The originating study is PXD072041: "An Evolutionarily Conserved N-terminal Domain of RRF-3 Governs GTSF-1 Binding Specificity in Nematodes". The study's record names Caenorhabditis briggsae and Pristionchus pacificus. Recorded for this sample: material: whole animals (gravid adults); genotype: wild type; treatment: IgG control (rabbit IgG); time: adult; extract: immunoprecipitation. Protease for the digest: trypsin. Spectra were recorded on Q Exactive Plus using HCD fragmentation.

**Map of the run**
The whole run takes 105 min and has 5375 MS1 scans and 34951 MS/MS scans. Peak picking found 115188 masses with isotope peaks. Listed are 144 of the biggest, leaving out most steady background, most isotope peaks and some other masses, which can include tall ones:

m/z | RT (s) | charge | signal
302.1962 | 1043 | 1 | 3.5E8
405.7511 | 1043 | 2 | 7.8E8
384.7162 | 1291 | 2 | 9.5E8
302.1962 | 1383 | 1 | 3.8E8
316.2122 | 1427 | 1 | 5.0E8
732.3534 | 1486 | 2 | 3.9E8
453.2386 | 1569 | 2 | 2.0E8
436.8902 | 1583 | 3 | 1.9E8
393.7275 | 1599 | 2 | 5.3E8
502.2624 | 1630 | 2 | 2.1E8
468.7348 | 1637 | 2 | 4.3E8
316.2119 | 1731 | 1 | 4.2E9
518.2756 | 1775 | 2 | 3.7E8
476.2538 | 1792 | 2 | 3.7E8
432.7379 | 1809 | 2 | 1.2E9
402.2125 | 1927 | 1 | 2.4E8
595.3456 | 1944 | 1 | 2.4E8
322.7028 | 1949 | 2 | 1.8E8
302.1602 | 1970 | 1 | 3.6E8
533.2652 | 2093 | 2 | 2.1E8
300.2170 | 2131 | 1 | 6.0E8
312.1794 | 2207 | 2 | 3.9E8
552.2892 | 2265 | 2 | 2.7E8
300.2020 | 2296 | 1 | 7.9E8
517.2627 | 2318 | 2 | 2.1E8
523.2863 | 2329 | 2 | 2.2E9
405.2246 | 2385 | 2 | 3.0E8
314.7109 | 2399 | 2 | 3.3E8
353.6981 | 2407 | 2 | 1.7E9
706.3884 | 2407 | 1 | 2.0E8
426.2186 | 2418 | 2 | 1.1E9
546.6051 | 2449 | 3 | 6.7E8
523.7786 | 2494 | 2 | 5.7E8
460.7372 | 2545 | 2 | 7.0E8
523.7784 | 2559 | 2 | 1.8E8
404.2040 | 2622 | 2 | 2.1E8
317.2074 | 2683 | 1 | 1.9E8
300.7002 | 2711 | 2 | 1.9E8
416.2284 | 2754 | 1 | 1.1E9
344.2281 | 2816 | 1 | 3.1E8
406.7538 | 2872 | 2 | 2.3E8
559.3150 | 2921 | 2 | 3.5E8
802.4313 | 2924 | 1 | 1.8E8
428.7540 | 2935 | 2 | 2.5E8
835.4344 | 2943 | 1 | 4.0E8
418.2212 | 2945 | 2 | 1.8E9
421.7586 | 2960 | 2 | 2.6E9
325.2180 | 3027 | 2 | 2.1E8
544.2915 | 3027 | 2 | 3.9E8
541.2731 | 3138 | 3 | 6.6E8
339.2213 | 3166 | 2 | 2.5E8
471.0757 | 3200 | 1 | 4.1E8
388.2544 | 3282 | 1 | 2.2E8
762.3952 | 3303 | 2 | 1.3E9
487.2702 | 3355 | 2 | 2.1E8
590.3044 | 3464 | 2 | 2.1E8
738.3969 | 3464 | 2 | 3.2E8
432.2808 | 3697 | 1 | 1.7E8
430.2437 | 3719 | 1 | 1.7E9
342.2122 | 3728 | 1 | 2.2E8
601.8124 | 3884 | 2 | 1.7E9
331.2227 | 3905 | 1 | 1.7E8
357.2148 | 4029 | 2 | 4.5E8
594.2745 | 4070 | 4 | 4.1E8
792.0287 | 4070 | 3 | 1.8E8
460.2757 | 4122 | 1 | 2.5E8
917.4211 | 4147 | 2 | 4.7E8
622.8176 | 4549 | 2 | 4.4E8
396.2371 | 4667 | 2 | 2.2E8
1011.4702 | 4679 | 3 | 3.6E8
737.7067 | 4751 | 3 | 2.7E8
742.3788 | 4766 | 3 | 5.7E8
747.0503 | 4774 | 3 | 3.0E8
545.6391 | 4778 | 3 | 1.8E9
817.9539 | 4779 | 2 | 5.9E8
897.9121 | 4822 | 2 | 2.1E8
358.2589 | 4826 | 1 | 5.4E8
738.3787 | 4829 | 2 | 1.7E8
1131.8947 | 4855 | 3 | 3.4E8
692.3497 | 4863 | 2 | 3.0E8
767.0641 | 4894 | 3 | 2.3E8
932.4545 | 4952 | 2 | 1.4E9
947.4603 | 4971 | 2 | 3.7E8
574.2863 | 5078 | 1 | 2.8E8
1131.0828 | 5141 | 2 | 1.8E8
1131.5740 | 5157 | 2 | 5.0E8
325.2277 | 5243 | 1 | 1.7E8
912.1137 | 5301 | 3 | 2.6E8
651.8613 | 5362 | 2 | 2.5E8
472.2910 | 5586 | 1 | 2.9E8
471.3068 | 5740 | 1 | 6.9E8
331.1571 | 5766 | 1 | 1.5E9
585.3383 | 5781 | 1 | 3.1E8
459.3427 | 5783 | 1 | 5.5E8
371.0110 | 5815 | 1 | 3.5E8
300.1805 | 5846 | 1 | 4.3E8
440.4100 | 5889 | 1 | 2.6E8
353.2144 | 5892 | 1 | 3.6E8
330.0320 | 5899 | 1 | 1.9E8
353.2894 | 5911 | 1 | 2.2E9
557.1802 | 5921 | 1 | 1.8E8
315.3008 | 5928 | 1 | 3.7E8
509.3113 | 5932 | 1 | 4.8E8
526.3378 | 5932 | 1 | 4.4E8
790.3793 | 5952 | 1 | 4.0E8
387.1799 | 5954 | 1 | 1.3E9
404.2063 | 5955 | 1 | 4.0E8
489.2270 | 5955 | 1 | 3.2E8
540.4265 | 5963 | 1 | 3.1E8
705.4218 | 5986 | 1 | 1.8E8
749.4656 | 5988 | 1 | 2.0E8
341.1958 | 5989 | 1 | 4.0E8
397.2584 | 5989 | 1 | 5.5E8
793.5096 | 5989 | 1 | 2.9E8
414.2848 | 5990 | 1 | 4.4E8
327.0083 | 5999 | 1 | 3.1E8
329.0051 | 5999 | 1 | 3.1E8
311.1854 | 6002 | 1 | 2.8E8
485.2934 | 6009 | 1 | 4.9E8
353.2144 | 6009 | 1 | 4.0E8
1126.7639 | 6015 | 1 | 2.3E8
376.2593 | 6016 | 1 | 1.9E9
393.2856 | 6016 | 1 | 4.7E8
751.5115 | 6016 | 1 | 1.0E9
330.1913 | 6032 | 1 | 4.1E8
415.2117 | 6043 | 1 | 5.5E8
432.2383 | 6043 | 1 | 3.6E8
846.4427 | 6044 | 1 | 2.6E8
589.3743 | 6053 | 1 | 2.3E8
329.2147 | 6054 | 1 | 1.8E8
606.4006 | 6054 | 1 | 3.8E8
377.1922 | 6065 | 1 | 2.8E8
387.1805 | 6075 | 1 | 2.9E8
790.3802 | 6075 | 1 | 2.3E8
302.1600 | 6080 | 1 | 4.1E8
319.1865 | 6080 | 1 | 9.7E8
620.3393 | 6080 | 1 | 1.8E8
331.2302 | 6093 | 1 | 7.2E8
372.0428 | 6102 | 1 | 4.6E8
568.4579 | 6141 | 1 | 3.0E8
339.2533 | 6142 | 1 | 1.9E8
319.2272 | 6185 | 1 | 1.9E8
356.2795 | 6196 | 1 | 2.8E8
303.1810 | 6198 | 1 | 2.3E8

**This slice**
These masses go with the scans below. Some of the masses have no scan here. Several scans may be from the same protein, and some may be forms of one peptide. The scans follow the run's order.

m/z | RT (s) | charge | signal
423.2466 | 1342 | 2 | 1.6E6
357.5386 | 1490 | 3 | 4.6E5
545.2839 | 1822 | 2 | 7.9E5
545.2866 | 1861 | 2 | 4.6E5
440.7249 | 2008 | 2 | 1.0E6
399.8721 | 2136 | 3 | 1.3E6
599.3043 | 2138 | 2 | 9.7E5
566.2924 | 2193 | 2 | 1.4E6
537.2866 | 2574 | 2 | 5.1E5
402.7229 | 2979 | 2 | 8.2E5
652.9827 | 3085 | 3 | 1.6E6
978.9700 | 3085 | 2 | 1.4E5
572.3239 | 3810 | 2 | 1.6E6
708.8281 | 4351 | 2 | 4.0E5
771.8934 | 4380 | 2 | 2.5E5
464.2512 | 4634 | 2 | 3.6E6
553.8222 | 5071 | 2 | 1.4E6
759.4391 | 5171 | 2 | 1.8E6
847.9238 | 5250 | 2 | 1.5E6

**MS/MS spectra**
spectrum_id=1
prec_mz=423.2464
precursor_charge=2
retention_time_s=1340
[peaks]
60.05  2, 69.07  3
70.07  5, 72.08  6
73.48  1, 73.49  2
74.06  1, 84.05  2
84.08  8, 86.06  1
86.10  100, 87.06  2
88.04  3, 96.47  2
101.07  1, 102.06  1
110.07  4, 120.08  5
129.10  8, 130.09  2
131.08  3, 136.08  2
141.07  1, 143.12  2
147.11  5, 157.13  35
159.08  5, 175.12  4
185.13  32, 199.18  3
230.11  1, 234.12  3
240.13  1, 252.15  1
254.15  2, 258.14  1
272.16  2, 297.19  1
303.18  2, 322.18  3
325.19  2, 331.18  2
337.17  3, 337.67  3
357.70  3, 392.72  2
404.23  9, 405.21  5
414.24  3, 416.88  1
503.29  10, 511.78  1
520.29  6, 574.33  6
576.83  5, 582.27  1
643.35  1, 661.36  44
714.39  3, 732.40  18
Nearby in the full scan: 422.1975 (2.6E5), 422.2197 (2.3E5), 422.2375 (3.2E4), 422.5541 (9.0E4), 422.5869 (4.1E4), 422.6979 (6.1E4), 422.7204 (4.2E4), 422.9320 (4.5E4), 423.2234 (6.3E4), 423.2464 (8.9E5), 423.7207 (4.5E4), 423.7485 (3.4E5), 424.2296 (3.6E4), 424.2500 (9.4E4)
Potential peptides:
#1 IASAVTQR - very strong, 98%
Protein: Innexin (WBGene00100692, A0A8R1U9Q2, Pristionchus pacificus)
Fragment ions: 60.05 [imm S] | 72.08 [imm V] | 74.06 [imm T] | 84.05 [imm Q-NH3] | 86.10 [imm L/I] | 101.07 [imm Q] | 131.08 [int AS-CO] | 141.07 [int AS-H2O] | 157.13 [a2+] | 159.08 [int AS] | 175.12 [y1+] | 185.13 [b2+] | 230.11 [int TQ] | 240.13 [int SAV-H2O] | 252.15 [y4++] | 254.15 [b3-H2O+] | 258.14 [int SAV] | 272.16 [b3+] | 303.18 [y2+] | 322.18 [y6-H2O++] | 325.19 [b4-H2O+] | 331.18 [y6++] | 357.70 [y7-H2O++] | 404.23 [y3+] | 414.24 [prec-H2O++] | 503.29 [y4+] | 574.33 [y5+] | 643.35 [y6-H2O+] | 661.36 [y6+] | 714.39 [y7-H2O+] | 732.40 [y7+]

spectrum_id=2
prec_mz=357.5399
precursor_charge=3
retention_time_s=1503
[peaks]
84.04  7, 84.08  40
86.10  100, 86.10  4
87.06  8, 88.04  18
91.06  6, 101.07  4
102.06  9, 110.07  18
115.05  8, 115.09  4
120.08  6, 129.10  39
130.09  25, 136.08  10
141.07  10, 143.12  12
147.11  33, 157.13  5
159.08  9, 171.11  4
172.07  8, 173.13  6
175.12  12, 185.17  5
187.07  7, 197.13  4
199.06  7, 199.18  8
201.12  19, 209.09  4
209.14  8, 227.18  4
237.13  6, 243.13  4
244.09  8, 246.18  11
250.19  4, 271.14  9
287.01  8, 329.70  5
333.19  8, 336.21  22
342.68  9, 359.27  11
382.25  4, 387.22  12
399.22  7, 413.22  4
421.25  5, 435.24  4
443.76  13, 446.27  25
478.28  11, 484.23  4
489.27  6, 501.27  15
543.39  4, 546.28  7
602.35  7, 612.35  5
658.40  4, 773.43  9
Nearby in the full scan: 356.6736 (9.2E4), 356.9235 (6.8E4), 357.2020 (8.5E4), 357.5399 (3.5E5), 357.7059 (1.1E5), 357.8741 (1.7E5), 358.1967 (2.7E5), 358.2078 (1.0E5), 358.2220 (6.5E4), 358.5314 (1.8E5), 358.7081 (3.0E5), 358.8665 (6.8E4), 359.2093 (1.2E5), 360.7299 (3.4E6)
Potential peptides:
#1 DKHM[+15.9949]ALLVK - very strong, 98%
Protein: glutathione transferase (WBGene00094255, A0A454XVM9, Pristionchus pacificus)
Fragment ions: 84.08 [imm K-NH3] | 86.10 [imm L/I] | 88.04 [a1+] | 110.07 [imm H] | 129.10 [y1-H2O+] | 130.09 [y1-NH3+] | 147.11 [y1+] | 246.18 [y2+] | 336.21 [prec-CH4SO+++] | 359.27 [y3+] | 413.22 [b7++] | 543.39 [y5+]

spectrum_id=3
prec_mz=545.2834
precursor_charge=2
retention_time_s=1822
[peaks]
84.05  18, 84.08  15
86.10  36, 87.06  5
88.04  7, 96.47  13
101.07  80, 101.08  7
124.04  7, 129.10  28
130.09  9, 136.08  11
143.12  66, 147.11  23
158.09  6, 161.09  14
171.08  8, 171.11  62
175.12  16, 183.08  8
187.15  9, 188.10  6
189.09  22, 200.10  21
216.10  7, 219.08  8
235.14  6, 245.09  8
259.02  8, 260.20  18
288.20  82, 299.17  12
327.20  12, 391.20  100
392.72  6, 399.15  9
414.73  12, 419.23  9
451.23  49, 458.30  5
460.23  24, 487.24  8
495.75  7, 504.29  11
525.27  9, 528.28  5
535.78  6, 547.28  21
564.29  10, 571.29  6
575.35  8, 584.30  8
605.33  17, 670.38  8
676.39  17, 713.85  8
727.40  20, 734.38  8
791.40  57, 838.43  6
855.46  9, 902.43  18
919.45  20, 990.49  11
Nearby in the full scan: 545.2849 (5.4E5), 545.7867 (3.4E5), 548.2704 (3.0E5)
Potential peptides:
#1 VAQGETLPM[+15.9949]K - very strong, 99%
Protein: Uncharacterized protein (WBGene00104457, A0A8R1YJ15, Pristionchus pacificus)
Fragment ions: 84.05 [imm E-H2O] | 84.08 [imm K-NH3] | 86.10 [imm L/I] | 101.07 [imm Q] | 129.10 [y1-H2O+] | 130.09 [y1-NH3+] | 143.12 [a2+] | 147.11 [y1+] | 171.11 [b2+] | 200.10 [int AQ] | 245.09 [int PM[+15.9949]] | 299.17 [b3+] | 327.20 [y3-CH4SO+] | 391.20 [y3+] | 451.23 [y8-H2O++] | 460.23 [y8++] | 487.24 [y9-NH3++] | 495.75 [y9++] | 504.29 [y4+] | 605.33 [y5+] | 670.38 [y6-CH4SO+] | 727.40 [y7-CH4SO+] | 734.38 [y6+] | 791.40 [y7+] | 855.46 [y8-CH4SO+] | 902.43 [y8-NH3+] | 919.45 [y8+] | 990.49 [y9+]

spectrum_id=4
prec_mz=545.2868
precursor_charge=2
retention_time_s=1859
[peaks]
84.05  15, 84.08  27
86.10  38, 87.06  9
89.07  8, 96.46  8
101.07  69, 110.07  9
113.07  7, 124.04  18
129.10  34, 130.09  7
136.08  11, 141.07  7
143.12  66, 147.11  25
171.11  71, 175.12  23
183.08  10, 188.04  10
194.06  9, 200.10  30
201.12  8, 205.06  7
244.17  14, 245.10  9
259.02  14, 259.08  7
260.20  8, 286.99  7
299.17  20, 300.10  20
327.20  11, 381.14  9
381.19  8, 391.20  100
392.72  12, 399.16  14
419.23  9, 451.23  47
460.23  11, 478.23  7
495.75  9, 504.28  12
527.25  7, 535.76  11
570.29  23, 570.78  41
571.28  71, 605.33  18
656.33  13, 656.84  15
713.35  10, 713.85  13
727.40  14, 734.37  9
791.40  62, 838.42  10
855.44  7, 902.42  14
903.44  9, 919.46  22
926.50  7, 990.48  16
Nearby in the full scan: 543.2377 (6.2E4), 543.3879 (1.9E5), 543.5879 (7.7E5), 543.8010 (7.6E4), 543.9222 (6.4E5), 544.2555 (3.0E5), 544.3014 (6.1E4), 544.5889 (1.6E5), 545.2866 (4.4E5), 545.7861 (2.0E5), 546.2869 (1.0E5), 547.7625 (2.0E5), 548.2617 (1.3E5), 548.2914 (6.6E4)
The same precursor as scan 3. Shared peaks include scan 3's y4+, y5+, y6+, y7+, y8+, y8++, y9+ and y9++.
Potential peptides:
#1 VAQGETLPM[+15.9949]K - very strong, 99%
Protein: Uncharacterized protein (WBGene00104457, A0A8R1YJ15, Pristionchus pacificus)
Fragment ions: 84.05 [imm E-H2O] | 84.08 [imm K-NH3] | 86.10 [imm L/I] | 101.07 [imm Q] | 129.10 [y1-H2O+] | 130.09 [y1-NH3+] | 143.12 [a2+] | 147.11 [y1+] | 171.11 [b2+] | 200.10 [int AQ] | 245.10 [int PM[+15.9949]] | 299.17 [b3+] | 327.20 [y3-CH4SO+] | 391.20 [y3+] | 451.23 [y8-H2O++] | 460.23 [y8++] | 495.75 [y9++] | 504.28 [y4+] | 605.33 [y5+] | 727.40 [y7-CH4SO+] | 734.37 [y6+] | 791.40 [y7+] | 902.42 [y8-NH3+] | 919.46 [y8+] | 990.48 [y9+]

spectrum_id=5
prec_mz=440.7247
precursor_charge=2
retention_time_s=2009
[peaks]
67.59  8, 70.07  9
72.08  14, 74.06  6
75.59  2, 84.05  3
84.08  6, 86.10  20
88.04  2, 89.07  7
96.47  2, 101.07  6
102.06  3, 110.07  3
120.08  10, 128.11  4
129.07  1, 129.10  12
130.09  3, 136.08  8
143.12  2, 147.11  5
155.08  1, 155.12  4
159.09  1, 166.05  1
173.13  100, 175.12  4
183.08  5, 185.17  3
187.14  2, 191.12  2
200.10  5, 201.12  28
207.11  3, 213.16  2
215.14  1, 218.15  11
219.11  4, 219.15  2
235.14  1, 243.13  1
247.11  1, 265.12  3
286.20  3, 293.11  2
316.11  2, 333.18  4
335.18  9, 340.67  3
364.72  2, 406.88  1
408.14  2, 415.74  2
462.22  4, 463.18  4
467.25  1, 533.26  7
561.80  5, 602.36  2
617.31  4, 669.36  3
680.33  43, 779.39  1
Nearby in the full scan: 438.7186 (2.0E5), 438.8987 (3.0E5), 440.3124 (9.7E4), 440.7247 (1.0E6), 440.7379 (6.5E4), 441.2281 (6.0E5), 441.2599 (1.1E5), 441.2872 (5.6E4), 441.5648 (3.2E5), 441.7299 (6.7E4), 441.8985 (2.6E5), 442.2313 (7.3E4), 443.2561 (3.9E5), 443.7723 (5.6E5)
Potential peptides:
#1 TVFAEDAK - very strong, 99%
Protein: Calsequestrin (WBGene00108256, A0A2A6D0L7, Pristionchus pacificus)
Fragment ions: 72.08 [imm V] | 74.06 [a1+] | 84.05 [imm E-H2O] | 84.08 [imm K-NH3] | 88.04 [imm D] | 102.06 [imm E] | 120.08 [imm F] | 129.10 [y1-H2O+] | 130.09 [y1-NH3+] | 147.11 [y1+] | 173.13 [a2+] | 191.12 [int FA-CO] | 201.12 [b2+] | 218.15 [y2+] | 219.11 [int FA] | 219.15 [y2+ isotope] | 316.11 [int AED] | 333.18 [y3+] | 340.67 [y6++] | 462.22 [y4+] | 533.26 [y5+] | 680.33 [y6+] | 779.39 [y7+]

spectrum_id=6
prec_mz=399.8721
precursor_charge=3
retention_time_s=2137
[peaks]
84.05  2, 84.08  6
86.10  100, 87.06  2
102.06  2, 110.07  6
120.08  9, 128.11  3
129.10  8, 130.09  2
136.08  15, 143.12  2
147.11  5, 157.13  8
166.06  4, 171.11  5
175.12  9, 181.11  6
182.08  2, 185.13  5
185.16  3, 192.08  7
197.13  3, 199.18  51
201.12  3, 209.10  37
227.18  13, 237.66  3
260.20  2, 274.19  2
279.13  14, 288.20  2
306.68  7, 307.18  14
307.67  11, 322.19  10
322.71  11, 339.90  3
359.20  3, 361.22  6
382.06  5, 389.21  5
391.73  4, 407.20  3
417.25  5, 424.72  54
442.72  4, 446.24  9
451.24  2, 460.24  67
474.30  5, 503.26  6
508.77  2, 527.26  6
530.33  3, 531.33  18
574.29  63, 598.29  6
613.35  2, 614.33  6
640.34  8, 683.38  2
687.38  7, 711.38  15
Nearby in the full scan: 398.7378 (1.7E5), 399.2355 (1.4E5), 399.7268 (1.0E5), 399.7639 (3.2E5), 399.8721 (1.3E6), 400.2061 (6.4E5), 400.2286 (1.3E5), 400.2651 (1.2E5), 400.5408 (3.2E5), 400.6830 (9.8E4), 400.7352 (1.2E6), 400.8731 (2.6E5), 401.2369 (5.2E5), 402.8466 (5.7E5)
Potential peptides:
#1 AHLASRPDAPY - strong, 95%
Protein: glutathione transferase (WBGene00094255, A0A454XVM9, Pristionchus pacificus)
Fragment ions: 86.10 [imm L/I] | 110.07 [imm H] | 136.08 [imm Y] | 157.13 [int LA-CO] | 181.11 [a2+] | 182.08 [y1+] | 185.13 [int LA] | 209.10 [b2+] | 279.13 [y2+] | 322.19 [b3+] | 424.72 [b8++] | 451.24 [b9-H2O++] | 460.24 [b9++] | 508.77 [b10++]

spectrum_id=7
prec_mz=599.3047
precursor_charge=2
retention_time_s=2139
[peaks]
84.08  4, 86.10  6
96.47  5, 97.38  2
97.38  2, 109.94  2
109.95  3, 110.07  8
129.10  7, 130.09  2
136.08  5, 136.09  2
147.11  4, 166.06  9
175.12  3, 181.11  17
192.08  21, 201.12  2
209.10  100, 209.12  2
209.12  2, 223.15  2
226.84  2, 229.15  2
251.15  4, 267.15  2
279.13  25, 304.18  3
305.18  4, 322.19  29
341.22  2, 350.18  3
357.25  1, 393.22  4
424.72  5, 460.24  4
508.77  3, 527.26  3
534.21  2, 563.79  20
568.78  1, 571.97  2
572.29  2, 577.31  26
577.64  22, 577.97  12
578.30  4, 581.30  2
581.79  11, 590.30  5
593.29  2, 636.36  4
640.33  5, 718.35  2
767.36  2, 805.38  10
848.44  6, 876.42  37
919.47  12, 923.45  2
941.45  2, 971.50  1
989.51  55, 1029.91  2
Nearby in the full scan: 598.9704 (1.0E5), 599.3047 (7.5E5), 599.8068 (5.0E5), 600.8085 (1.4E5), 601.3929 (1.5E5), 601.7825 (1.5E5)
Same neutral mass as scan 6, in a different charge state and at about the same time. Shared peaks include that scan's b2+, b3+, b8++, b9++, b10++ and y2+.
Potential peptides:
#1 AHLASRPDAPY - very strong, 99%
Protein: glutathione transferase (WBGene00094255, A0A454XVM9, Pristionchus pacificus)
Fragment ions: 86.10 [imm L/I] | 110.07 [imm H] | 136.08 [imm Y] | 181.11 [a2+] | 209.10 [b2+] | 223.15 [int HL-CO] | 251.15 [int HL] | 279.13 [y2+] | 304.18 [b3-H2O+] | 322.19 [b3+] | 393.22 [b4+] | 424.72 [b8++] | 460.24 [b9++] | 508.77 [b10++] | 563.79 [y10++] | 590.30 [prec-H2O++] | 636.36 [b6+] | 718.35 [y6+] | 805.38 [y7+] | 848.44 [b8+] | 876.42 [y8+] | 919.47 [b9+] | 971.50 [y9-H2O+] | 989.51 [y9+]

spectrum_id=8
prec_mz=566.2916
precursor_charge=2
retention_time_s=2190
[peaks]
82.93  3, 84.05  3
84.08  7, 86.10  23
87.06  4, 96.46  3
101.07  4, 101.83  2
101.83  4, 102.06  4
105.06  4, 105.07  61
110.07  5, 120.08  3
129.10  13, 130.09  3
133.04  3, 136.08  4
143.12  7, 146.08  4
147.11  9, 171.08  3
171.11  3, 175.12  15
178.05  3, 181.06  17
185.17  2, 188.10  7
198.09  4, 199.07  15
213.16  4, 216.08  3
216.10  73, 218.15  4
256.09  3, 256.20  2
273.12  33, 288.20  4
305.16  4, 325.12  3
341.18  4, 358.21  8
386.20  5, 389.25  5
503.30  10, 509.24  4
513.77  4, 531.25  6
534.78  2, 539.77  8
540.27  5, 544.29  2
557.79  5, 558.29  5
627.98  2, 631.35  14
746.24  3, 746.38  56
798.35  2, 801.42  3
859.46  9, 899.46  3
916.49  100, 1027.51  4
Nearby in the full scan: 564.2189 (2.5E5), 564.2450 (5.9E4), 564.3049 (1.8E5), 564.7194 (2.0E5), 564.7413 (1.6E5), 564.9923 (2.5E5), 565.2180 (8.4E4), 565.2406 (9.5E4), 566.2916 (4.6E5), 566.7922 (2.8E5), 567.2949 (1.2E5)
Potential peptides:
#1 SQGIDQNTLR - very strong, 99%
Protein: Innexin (WBGene00100692, A0A8R1U9Q2, Pristionchus pacificus)
Fragment ions: 84.05 [imm Q-NH3] | 86.10 [imm L/I] | 87.06 [imm N] | 101.07 [imm Q] | 143.12 [int GI-CO] | 171.11 [int GI] | 175.12 [y1+] | 188.10 [a2+] | 198.09 [b2-H2O+] | 199.07 [b2-NH3+] | 216.10 [b2+] | 256.09 [b3-NH3+] | 273.12 [b3+] | 288.20 [y2+] | 358.21 [a4+] | 386.20 [b4+] | 389.25 [y3+] | 503.30 [y4+] | 513.77 [y9-H2O++] | 631.35 [y5+] | 746.38 [y6+] | 859.46 [y7+] | 899.46 [y8-NH3+] | 916.49 [y8+] | 1027.51 [y9-NH3+]

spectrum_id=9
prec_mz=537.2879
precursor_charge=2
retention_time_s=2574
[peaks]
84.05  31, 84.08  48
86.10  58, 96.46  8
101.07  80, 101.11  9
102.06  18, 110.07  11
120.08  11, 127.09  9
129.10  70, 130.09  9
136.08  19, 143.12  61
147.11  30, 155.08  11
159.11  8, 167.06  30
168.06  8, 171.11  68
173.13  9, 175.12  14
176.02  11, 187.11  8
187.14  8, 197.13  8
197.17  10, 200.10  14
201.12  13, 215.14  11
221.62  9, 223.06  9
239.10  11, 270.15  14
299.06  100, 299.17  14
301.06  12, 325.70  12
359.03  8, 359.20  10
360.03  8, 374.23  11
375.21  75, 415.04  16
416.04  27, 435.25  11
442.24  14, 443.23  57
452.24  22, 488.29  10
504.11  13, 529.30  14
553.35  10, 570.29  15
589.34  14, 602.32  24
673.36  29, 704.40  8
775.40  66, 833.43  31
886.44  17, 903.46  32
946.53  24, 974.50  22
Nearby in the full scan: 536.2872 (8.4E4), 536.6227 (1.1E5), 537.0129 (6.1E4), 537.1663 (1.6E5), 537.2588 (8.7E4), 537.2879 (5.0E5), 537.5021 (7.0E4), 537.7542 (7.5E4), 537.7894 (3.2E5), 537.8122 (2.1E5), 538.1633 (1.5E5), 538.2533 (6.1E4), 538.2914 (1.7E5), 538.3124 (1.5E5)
Against scan 3, the neutral mass is about 15.99 Da lighter. The peaks in common include that scan's b2+, b3+ and y1+. Moved by the same mass: that scan's y3+ to 375.21, y4+ to 488.29, y5+ to 589.34, y7+ to 775.40, y8+ to 903.46.
Potential peptides:
#1 VAQGETLPMK - very strong, 99%
Protein: Uncharacterized protein (WBGene00104457, A0A8R1YJ15, Pristionchus pacificus)
Fragment ions: 84.05 [imm E-H2O] | 84.08 [imm K-NH3] | 86.10 [imm L/I] | 101.07 [imm Q] | 101.11 [imm K] | 102.06 [imm E] | 129.10 [y1-H2O+] | 130.09 [y1-NH3+] | 143.12 [a2+] | 147.11 [y1+] | 171.11 [b2+] | 299.17 [b3+] | 375.21 [y3+] | 443.23 [y8-H2O++] | 452.24 [y8++] | 488.29 [y4+] | 589.34 [y5+] | 775.40 [y7+] | 886.44 [y8-NH3+] | 903.46 [y8+] | 974.50 [y9+]

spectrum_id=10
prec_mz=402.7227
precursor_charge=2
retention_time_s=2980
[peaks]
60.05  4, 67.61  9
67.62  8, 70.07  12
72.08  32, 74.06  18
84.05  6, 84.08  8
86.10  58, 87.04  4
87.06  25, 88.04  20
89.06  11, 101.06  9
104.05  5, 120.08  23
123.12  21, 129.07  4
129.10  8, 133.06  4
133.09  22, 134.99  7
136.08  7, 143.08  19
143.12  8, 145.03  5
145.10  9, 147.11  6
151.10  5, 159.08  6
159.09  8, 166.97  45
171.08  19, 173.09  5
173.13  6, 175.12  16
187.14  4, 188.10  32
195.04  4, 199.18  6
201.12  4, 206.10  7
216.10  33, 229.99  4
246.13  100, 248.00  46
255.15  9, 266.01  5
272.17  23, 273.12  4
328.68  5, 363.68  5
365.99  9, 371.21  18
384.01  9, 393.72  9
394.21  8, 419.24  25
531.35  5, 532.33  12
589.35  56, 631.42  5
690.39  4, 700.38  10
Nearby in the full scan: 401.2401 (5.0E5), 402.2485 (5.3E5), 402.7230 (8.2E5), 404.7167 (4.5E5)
Potential peptides:
#1 NTGLFPR - very strong, 99%
Protein: Innexin (WBGene00100692, A0A8R1U9Q2, Pristionchus pacificus)
Fragment ions: 70.07 [imm P] | 74.06 [imm T] | 86.10 [imm L/I] | 87.06 [a1+] | 120.08 [imm F] | 175.12 [y1+] | 188.10 [a2+] | 216.10 [b2+] | 255.15 [y2-NH3+] | 272.17 [y2+] | 273.12 [b3+] | 393.72 [prec-H2O++] | 394.21 [prec-NH3++] | 419.24 [y3+] | 532.33 [y4+] | 589.35 [y5+] | 690.39 [y6+]

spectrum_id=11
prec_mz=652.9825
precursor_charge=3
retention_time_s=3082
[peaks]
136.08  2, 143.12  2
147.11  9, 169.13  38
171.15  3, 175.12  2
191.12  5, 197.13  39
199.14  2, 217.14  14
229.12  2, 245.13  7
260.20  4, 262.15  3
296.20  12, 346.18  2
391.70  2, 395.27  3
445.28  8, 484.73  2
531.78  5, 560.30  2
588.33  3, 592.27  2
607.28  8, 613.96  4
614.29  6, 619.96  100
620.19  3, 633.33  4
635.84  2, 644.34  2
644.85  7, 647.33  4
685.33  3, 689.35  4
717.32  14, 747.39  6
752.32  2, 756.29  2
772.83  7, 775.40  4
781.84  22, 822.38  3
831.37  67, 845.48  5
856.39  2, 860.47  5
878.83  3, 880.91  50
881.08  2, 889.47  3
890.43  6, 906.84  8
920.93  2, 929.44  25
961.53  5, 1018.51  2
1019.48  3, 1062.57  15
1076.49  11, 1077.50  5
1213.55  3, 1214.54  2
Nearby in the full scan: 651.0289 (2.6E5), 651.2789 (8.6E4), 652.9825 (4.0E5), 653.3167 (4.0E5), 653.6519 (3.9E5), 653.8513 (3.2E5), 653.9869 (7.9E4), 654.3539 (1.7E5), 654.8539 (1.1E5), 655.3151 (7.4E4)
Potential peptides:
#1 VPVVEGYHGEDQSDANLK - very strong, 99%
Protein: Uncharacterized protein (WBGene00104457, A0A8R1YJ15, Pristionchus pacificus)
Fragment ions: 136.08 [imm Y] | 147.11 [y1+] | 169.13 [a2+] | 171.15 [int VV-CO] | 197.13 [b2+] | 199.14 [int VV] | 229.12 [int VE] | 260.20 [y2+] | 296.20 [b3+] | 395.27 [b4+] | 445.28 [y4+] | 560.30 [y5+] | 607.28 [y11++] | 619.96 [y17+++] | 647.33 [y6+] | 717.32 [y13++] | 772.83 [y14-H2O++] | 775.40 [y7+] | 781.84 [y14++] | 831.37 [y15++] | 880.91 [y16++] | 890.43 [y8+] | 920.93 [y17-NH3++] | 929.44 [y17++] | 1076.49 [y10+] | 1213.55 [y11+]

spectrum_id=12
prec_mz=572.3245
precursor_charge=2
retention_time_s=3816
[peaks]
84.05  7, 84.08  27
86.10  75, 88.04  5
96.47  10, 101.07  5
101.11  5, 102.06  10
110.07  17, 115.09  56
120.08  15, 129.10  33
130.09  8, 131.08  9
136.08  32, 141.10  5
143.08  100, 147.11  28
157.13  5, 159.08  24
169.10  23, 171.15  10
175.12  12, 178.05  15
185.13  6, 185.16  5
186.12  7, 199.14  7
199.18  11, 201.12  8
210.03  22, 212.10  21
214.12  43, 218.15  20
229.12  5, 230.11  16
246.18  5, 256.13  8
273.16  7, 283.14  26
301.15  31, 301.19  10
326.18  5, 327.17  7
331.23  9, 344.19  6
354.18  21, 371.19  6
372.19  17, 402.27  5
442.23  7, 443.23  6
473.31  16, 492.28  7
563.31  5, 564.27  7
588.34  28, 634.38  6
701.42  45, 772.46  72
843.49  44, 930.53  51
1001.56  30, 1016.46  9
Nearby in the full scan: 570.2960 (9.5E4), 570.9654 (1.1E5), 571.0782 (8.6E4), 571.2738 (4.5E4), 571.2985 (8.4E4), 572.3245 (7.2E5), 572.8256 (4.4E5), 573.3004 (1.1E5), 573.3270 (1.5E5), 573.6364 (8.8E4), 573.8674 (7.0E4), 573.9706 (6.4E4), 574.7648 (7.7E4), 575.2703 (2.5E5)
Potential peptides:
#1 AAASAALDAALAK - very strong, 99%
Protein: Uncharacterized protein (WBGene00104457, A0A8R1YJ15, Pristionchus pacificus)
Fragment ions: 84.08 [imm K-NH3] | 86.10 [imm L/I] | 88.04 [imm D] | 101.11 [imm K] | 115.09 [a2+] | 129.10 [y1-H2O+] | 130.09 [y1-NH3+] | 131.08 [int AS-CO] | 143.08 [b2+] | 147.11 [y1+] | 157.13 [int AL-CO] | 159.08 [int AS] | 185.13 [int AL] | 186.12 [a3+] | 201.12 [y2-NH3+] | 212.10 [int AAS-H2O] | 214.12 [b3+] | 218.15 [y2+] | 229.12 [int LD] | 230.11 [int AAS] | 273.16 [a4+] | 283.14 [b4-H2O+] | 301.15 [b4+] | 331.23 [y3+] | 344.19 [a5+] | 354.18 [b5-H2O+] | 371.19 [int AALD] | 372.19 [b5+] | 402.27 [y4+] | 443.23 [b6+] | 473.31 [y5+] | 492.28 [y11-H2O++] | 563.31 [prec-H2O++] | 588.34 [y6+] | 701.42 [y7+] | 772.46 [y8+] | 843.49 [y9+] | 930.53 [y10+] | 1001.56 [y11+]

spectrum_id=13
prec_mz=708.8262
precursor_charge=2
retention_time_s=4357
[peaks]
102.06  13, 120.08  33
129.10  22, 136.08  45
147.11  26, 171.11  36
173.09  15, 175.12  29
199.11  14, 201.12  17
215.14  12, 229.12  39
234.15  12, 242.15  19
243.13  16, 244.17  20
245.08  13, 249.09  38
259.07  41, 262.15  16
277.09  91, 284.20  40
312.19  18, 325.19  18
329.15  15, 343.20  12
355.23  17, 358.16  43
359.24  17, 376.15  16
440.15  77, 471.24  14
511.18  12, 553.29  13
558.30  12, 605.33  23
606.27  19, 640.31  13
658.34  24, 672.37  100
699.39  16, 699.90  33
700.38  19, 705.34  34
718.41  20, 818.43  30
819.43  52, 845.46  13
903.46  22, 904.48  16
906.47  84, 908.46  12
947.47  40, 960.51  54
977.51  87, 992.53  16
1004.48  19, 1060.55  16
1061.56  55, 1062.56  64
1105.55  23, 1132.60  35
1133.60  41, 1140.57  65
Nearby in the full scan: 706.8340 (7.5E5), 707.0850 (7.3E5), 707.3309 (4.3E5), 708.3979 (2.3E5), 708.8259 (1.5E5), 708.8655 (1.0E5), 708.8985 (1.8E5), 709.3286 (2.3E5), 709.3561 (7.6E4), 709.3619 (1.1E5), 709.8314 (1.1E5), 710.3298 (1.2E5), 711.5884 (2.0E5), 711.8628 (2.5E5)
Potential peptides:
#1 M[+15.9949]EYASFPTDIAR - very strong, 99%
Protein: Uncharacterized protein (WBGene00104457, A0A8R1YJ15, Pristionchus pacificus)
Fragment ions: 102.06 [imm E] | 120.08 [imm F] | 136.08 [imm Y] | 171.11 [int PT-CO] | 175.12 [y1+] | 199.11 [int PT] | 201.12 [int DI-CO] | 229.12 [int DI] | 249.09 [a2+] | 259.07 [b2-H2O+] | 277.09 [b2+] | 359.24 [y3+] | 376.15 [b3-CH4SO+] | 440.15 [b3+] | 511.18 [b4+] | 672.37 [y6+] | 819.43 [y7+] | 906.47 [y8+] | 977.51 [y9+] | 1140.57 [y10+]

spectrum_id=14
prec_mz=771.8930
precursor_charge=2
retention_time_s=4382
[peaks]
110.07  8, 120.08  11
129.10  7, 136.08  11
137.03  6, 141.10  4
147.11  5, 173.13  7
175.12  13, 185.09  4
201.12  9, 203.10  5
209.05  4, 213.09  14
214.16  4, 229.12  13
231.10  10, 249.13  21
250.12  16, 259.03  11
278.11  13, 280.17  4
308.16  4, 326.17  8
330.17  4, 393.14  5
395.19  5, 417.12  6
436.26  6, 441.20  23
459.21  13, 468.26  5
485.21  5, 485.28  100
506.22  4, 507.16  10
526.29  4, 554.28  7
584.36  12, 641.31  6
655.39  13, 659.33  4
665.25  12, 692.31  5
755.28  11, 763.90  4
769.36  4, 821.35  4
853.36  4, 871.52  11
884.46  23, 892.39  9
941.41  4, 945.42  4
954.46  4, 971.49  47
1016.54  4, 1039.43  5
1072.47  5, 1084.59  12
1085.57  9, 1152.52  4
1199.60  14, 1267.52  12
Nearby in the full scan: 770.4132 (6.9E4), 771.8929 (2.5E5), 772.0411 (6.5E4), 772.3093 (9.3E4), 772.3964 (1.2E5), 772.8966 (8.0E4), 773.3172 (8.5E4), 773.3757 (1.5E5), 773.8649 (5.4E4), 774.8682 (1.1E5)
Potential peptides:
#1 ETLDLSNDAVPNVR - very strong, 99%
Protein: Ppfr-1 (WBGene00098820, A0A2A6CCN1, Pristionchus pacificus)
Fragment ions: 173.13 [int LS-CO] | 175.12 [y1+] | 201.12 [int LS] | 203.10 [a2+] | 213.09 [b2-H2O+] | 229.12 [int LD] | 231.10 [b2+] | 326.17 [b3-H2O+] | 330.17 [int TLD] | 441.20 [b4-H2O+] | 459.21 [b4+] | 468.26 [y4-NH3+] | 485.28 [y4+] | 554.28 [b5-H2O+] | 584.36 [y5+] | 641.31 [b6-H2O+] | 655.39 [y6+] | 659.33 [b6+] | 884.46 [y8+] | 954.46 [y9-NH3+] | 971.49 [y9+] | 1084.59 [y10+] | 1199.60 [y11+]
Looks chimeric with: NYDLM[+15.9949]AEWESDR (2+), giving 278.11 [b2+] | 393.14 [b3+] | 506.22 [y4+] | 892.39 [y7+] | 1039.43 [b8+] | 1267.52 [y10+]

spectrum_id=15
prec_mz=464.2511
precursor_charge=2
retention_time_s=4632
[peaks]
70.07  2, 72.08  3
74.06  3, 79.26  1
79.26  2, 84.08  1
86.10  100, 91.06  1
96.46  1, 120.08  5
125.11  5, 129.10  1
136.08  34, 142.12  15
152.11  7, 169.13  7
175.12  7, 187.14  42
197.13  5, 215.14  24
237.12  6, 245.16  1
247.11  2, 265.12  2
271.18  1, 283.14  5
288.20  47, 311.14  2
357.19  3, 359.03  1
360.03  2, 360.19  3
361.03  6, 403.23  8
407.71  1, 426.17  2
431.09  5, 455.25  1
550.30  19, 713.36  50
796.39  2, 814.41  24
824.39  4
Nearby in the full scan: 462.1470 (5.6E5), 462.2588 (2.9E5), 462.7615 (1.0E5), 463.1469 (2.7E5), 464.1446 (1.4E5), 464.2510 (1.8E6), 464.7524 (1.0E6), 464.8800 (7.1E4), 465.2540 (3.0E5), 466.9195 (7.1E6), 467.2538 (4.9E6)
Potential peptides:
#1 LTYFDLR - very strong, 99%
Protein: glutathione transferase (WBGene00094255, A0A454XVM9, Pristionchus pacificus)
Fragment ions: 74.06 [imm T] | 86.10 [imm L/I] | 120.08 [imm F] | 136.08 [imm Y] | 175.12 [y1+] | 187.14 [a2+] | 197.13 [b2-H2O+] | 215.14 [b2+] | 237.12 [int TY-CO] | 247.11 [int TY-H2O] | 265.12 [int TY] | 271.18 [y2-NH3+] | 283.14 [int YF-CO] | 288.20 [y2+] | 311.14 [int YF] | 357.19 [y5++] | 360.19 [b3-H2O+] | 403.23 [y3+] | 407.71 [y6++] | 426.17 [int YFD] | 455.25 [prec-H2O++] | 550.30 [y4+] | 713.36 [y5+] | 814.41 [y6+]

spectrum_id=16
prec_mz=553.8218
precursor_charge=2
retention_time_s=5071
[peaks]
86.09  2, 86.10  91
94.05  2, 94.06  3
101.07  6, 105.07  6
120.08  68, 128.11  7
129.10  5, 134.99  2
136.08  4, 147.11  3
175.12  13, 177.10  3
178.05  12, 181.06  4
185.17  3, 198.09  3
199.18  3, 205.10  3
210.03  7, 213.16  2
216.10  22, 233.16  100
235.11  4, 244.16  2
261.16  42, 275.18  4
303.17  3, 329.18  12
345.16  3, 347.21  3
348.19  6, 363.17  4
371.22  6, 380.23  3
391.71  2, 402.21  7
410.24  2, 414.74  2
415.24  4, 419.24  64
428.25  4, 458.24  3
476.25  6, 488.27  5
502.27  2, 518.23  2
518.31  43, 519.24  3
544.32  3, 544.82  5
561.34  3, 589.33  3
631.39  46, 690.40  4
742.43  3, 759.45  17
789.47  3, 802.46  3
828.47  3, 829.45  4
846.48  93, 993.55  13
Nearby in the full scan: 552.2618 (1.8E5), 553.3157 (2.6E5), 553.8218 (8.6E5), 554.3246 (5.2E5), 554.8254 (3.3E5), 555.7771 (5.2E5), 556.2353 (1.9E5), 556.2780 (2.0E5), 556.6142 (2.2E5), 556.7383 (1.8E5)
Potential peptides:
#1 LFSQLVPFR - very strong, 99%
Protein: Uncharacterized protein (WBGene00104457, A0A8R1YJ15, Pristionchus pacificus)
Fragment ions: 86.10 [imm L/I] | 101.07 [imm Q] | 120.08 [imm F] | 175.12 [y1+] | 185.17 [int LV-CO] | 198.09 [int SQ-H2O] | 213.16 [int LV] | 216.10 [int SQ] | 233.16 [a2+] | 235.11 [int FS] | 261.16 [b2+] | 329.18 [int SQL] | 345.16 [int FSQ-H2O] | 348.19 [b3+] | 363.17 [int FSQ] | 380.23 [y6++] | 402.21 [y3-NH3+] | 414.74 [y7-H2O++] | 415.24 [y7-NH3++] | 419.24 [y3+] | 428.25 [int SQLV] | 458.24 [b4-H2O+] | 476.25 [b4+] | 488.27 [y8-H2O++] | 518.31 [y4+] | 544.82 [prec-H2O++] | 561.34 [a5+] | 589.33 [b5+] | 631.39 [y5+] | 742.43 [y6-NH3+] | 759.45 [y6+] | 828.47 [y7-H2O+] | 829.45 [y7-NH3+] | 846.48 [y7+] | 993.55 [y8+]

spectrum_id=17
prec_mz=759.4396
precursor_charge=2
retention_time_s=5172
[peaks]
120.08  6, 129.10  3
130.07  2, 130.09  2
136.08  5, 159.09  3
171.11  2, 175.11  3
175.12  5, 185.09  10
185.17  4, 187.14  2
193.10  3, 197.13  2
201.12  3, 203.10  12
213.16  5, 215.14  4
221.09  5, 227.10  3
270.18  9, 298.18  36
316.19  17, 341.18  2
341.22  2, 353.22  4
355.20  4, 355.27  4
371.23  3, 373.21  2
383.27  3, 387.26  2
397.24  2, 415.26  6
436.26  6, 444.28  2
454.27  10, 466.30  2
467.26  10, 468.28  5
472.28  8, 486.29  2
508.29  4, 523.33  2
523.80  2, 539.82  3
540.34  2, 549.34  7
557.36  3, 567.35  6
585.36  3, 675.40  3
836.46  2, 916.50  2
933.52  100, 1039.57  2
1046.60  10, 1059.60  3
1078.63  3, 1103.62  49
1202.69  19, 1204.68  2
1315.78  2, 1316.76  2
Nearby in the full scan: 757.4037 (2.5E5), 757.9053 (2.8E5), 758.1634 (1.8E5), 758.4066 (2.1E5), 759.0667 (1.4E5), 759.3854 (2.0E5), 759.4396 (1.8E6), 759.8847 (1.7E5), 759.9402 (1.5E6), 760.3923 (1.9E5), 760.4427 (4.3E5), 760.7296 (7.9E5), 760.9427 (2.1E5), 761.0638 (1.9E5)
Potential peptides:
#1 TTIVGLPTNISFVR - very strong, 99%
Protein: Uncharacterized protein (WBGene00104457, A0A8R1YJ15, Pristionchus pacificus)
Fragment ions: 120.08 [imm F] | 171.11 [int GL] | 175.11 [a2+] | 175.12 [y1+] | 185.09 [b2-H2O+] | 185.17 [int IV-CO] | 187.14 [int TI-CO] | 197.13 [int TI-H2O] | 201.12 [int IS] | 203.10 [b2+] | 213.16 [int IV] | 215.14 [int TI] | 270.18 [int IVG] | 298.18 [b3-H2O+] | 316.19 [b3+] | 371.23 [int TIVG] | 383.27 [int IVGL] | 387.26 [a4+] | 397.24 [b4-H2O+] | 415.26 [b4+] | 444.28 [a5+] | 454.27 [b5-H2O+] | 467.26 [y8++] | 472.28 [b5+] | 508.29 [y4+] | 523.80 [y9++] | 557.36 [a6+] | 567.35 [b6-H2O+] | 585.36 [b6+] | 836.46 [y7+] | 933.52 [y8+] | 1046.60 [y9+] | 1103.62 [y10+] | 1202.69 [y11+] | 1315.78 [y12+]

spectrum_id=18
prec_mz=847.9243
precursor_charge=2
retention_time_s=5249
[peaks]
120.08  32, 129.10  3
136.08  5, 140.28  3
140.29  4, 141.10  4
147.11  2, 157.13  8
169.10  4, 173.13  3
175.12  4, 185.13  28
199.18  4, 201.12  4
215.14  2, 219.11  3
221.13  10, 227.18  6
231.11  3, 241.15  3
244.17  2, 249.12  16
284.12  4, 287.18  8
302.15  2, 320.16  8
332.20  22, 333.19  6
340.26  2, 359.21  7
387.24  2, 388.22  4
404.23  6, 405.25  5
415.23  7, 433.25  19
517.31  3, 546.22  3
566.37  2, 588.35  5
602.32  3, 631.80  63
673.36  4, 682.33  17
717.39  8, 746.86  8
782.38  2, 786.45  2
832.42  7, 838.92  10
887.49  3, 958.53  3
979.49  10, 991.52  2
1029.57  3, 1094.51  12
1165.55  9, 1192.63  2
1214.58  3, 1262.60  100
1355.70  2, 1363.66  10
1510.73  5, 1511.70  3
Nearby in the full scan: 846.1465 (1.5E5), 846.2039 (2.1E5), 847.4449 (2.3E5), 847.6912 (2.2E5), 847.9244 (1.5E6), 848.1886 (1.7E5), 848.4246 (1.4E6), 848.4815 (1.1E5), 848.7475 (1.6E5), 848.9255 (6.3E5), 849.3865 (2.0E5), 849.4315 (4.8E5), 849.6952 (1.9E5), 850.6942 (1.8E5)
Potential peptides:
#1 IAFTPADFDEALASAR - very strong, 99%
Protein: Uncharacterized protein (WBGene00104457, A0A8R1YJ15, Pristionchus pacificus)
Fragment ions: 120.08 [imm F] | 141.10 [int PA-CO] | 157.13 [a2+] | 169.10 [int PA] | 175.12 [y1+] | 185.13 [b2+] | 219.11 [int AF] | 221.13 [int FT-CO] | 231.11 [int FT-H2O] | 249.12 [int FT] | 284.12 [int PAD] | 302.15 [int AFT-H2O] | 320.16 [int AFT] | 332.20 [b3+] | 333.19 [y3+] | 404.23 [y4+] | 405.25 [a4+] | 415.23 [b4-H2O+] | 433.25 [b4+] | 517.31 [y5+] | 546.22 [int PADFD] | 588.35 [y6+] | 631.80 [y12++] | 682.33 [y13++] | 717.39 [y7+] | 746.86 [y14-H2O++] | 782.38 [y15-H2O++] | 832.42 [y8+] | 838.92 [prec-H2O++] | 979.49 [y9+] | 1094.51 [y10+] | 1165.55 [y11+] | 1262.60 [y12+] | 1363.66 [y13+] | 1510.73 [y14+]

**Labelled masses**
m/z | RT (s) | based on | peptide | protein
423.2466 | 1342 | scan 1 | IASAVTQR | Innexin (A0A8R1U9Q2)
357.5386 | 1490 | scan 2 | DKHM[+15.9949]ALLVK | glutathione transferase (A0A454XVM9)
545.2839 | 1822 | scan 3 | VAQGETLPM[+15.9949]K | Uncharacterized protein (A0A8R1YJ15)
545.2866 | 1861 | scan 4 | VAQGETLPM[+15.9949]K | Uncharacterized protein (A0A8R1YJ15)
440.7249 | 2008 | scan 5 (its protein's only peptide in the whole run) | TVFAEDAK | Calsequestrin (A0A2A6D0L7) (rests on one peptide)
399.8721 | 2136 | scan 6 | AHLASRPDAPY | glutathione transferase (A0A454XVM9)
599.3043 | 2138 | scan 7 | AHLASRPDAPY | glutathione transferase (A0A454XVM9)
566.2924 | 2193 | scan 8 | SQGIDQNTLR | Innexin (A0A8R1U9Q2)
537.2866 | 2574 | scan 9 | VAQGETLPMK | Uncharacterized protein (A0A8R1YJ15)
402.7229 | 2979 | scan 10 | NTGLFPR | Innexin (A0A8R1U9Q2)
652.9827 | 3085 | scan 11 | VPVVEGYHGEDQSDANLK | Uncharacterized protein (A0A8R1YJ15)
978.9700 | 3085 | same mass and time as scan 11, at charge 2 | VPVVEGYHGEDQSDANLK | Uncharacterized protein (A0A8R1YJ15)
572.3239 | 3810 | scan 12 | AAASAALDAALAK | Uncharacterized protein (A0A8R1YJ15)
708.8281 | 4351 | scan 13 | M[+15.9949]EYASFPTDIAR | Uncharacterized protein (A0A8R1YJ15)
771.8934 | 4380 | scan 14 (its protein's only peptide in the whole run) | ETLDLSNDAVPNVR | Ppfr-1 (A0A2A6CCN1) (rests on one peptide)
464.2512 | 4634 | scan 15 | LTYFDLR | glutathione transferase (A0A454XVM9)
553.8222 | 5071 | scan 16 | LFSQLVPFR | Uncharacterized protein (A0A8R1YJ15)
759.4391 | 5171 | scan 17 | TTIVGLPTNISFVR | Uncharacterized protein (A0A8R1YJ15)
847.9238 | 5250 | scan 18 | IAFTPADFDEALASAR | Uncharacterized protein (A0A8R1YJ15)

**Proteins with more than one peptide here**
- Scans 1, 8 and 10: 3 peptides of Innexin (WBGene00100692, A0A8R1U9Q2, Pristionchus pacificus). These scans cover residues 7-14, 231-237 and 311-320 of its 392 residues.
- Scans 2, 6, 7 and 15: 3 peptides of glutathione transferase (WBGene00094255, A0A454XVM9, Pristionchus pacificus). These scans cover residues 6-12, 130-138 and 192-202 of its 202 residues.
- Scans 3, 4, 9, 11, 12, 13, 16, 17 and 18: 7 peptides of Uncharacterized protein (WBGene00104457, A0A8R1YJ15, Pristionchus pacificus). These scans cover residues 159-176, 201-216, 346-355, 387-398, 428-454 and 508-516 of its 692 residues.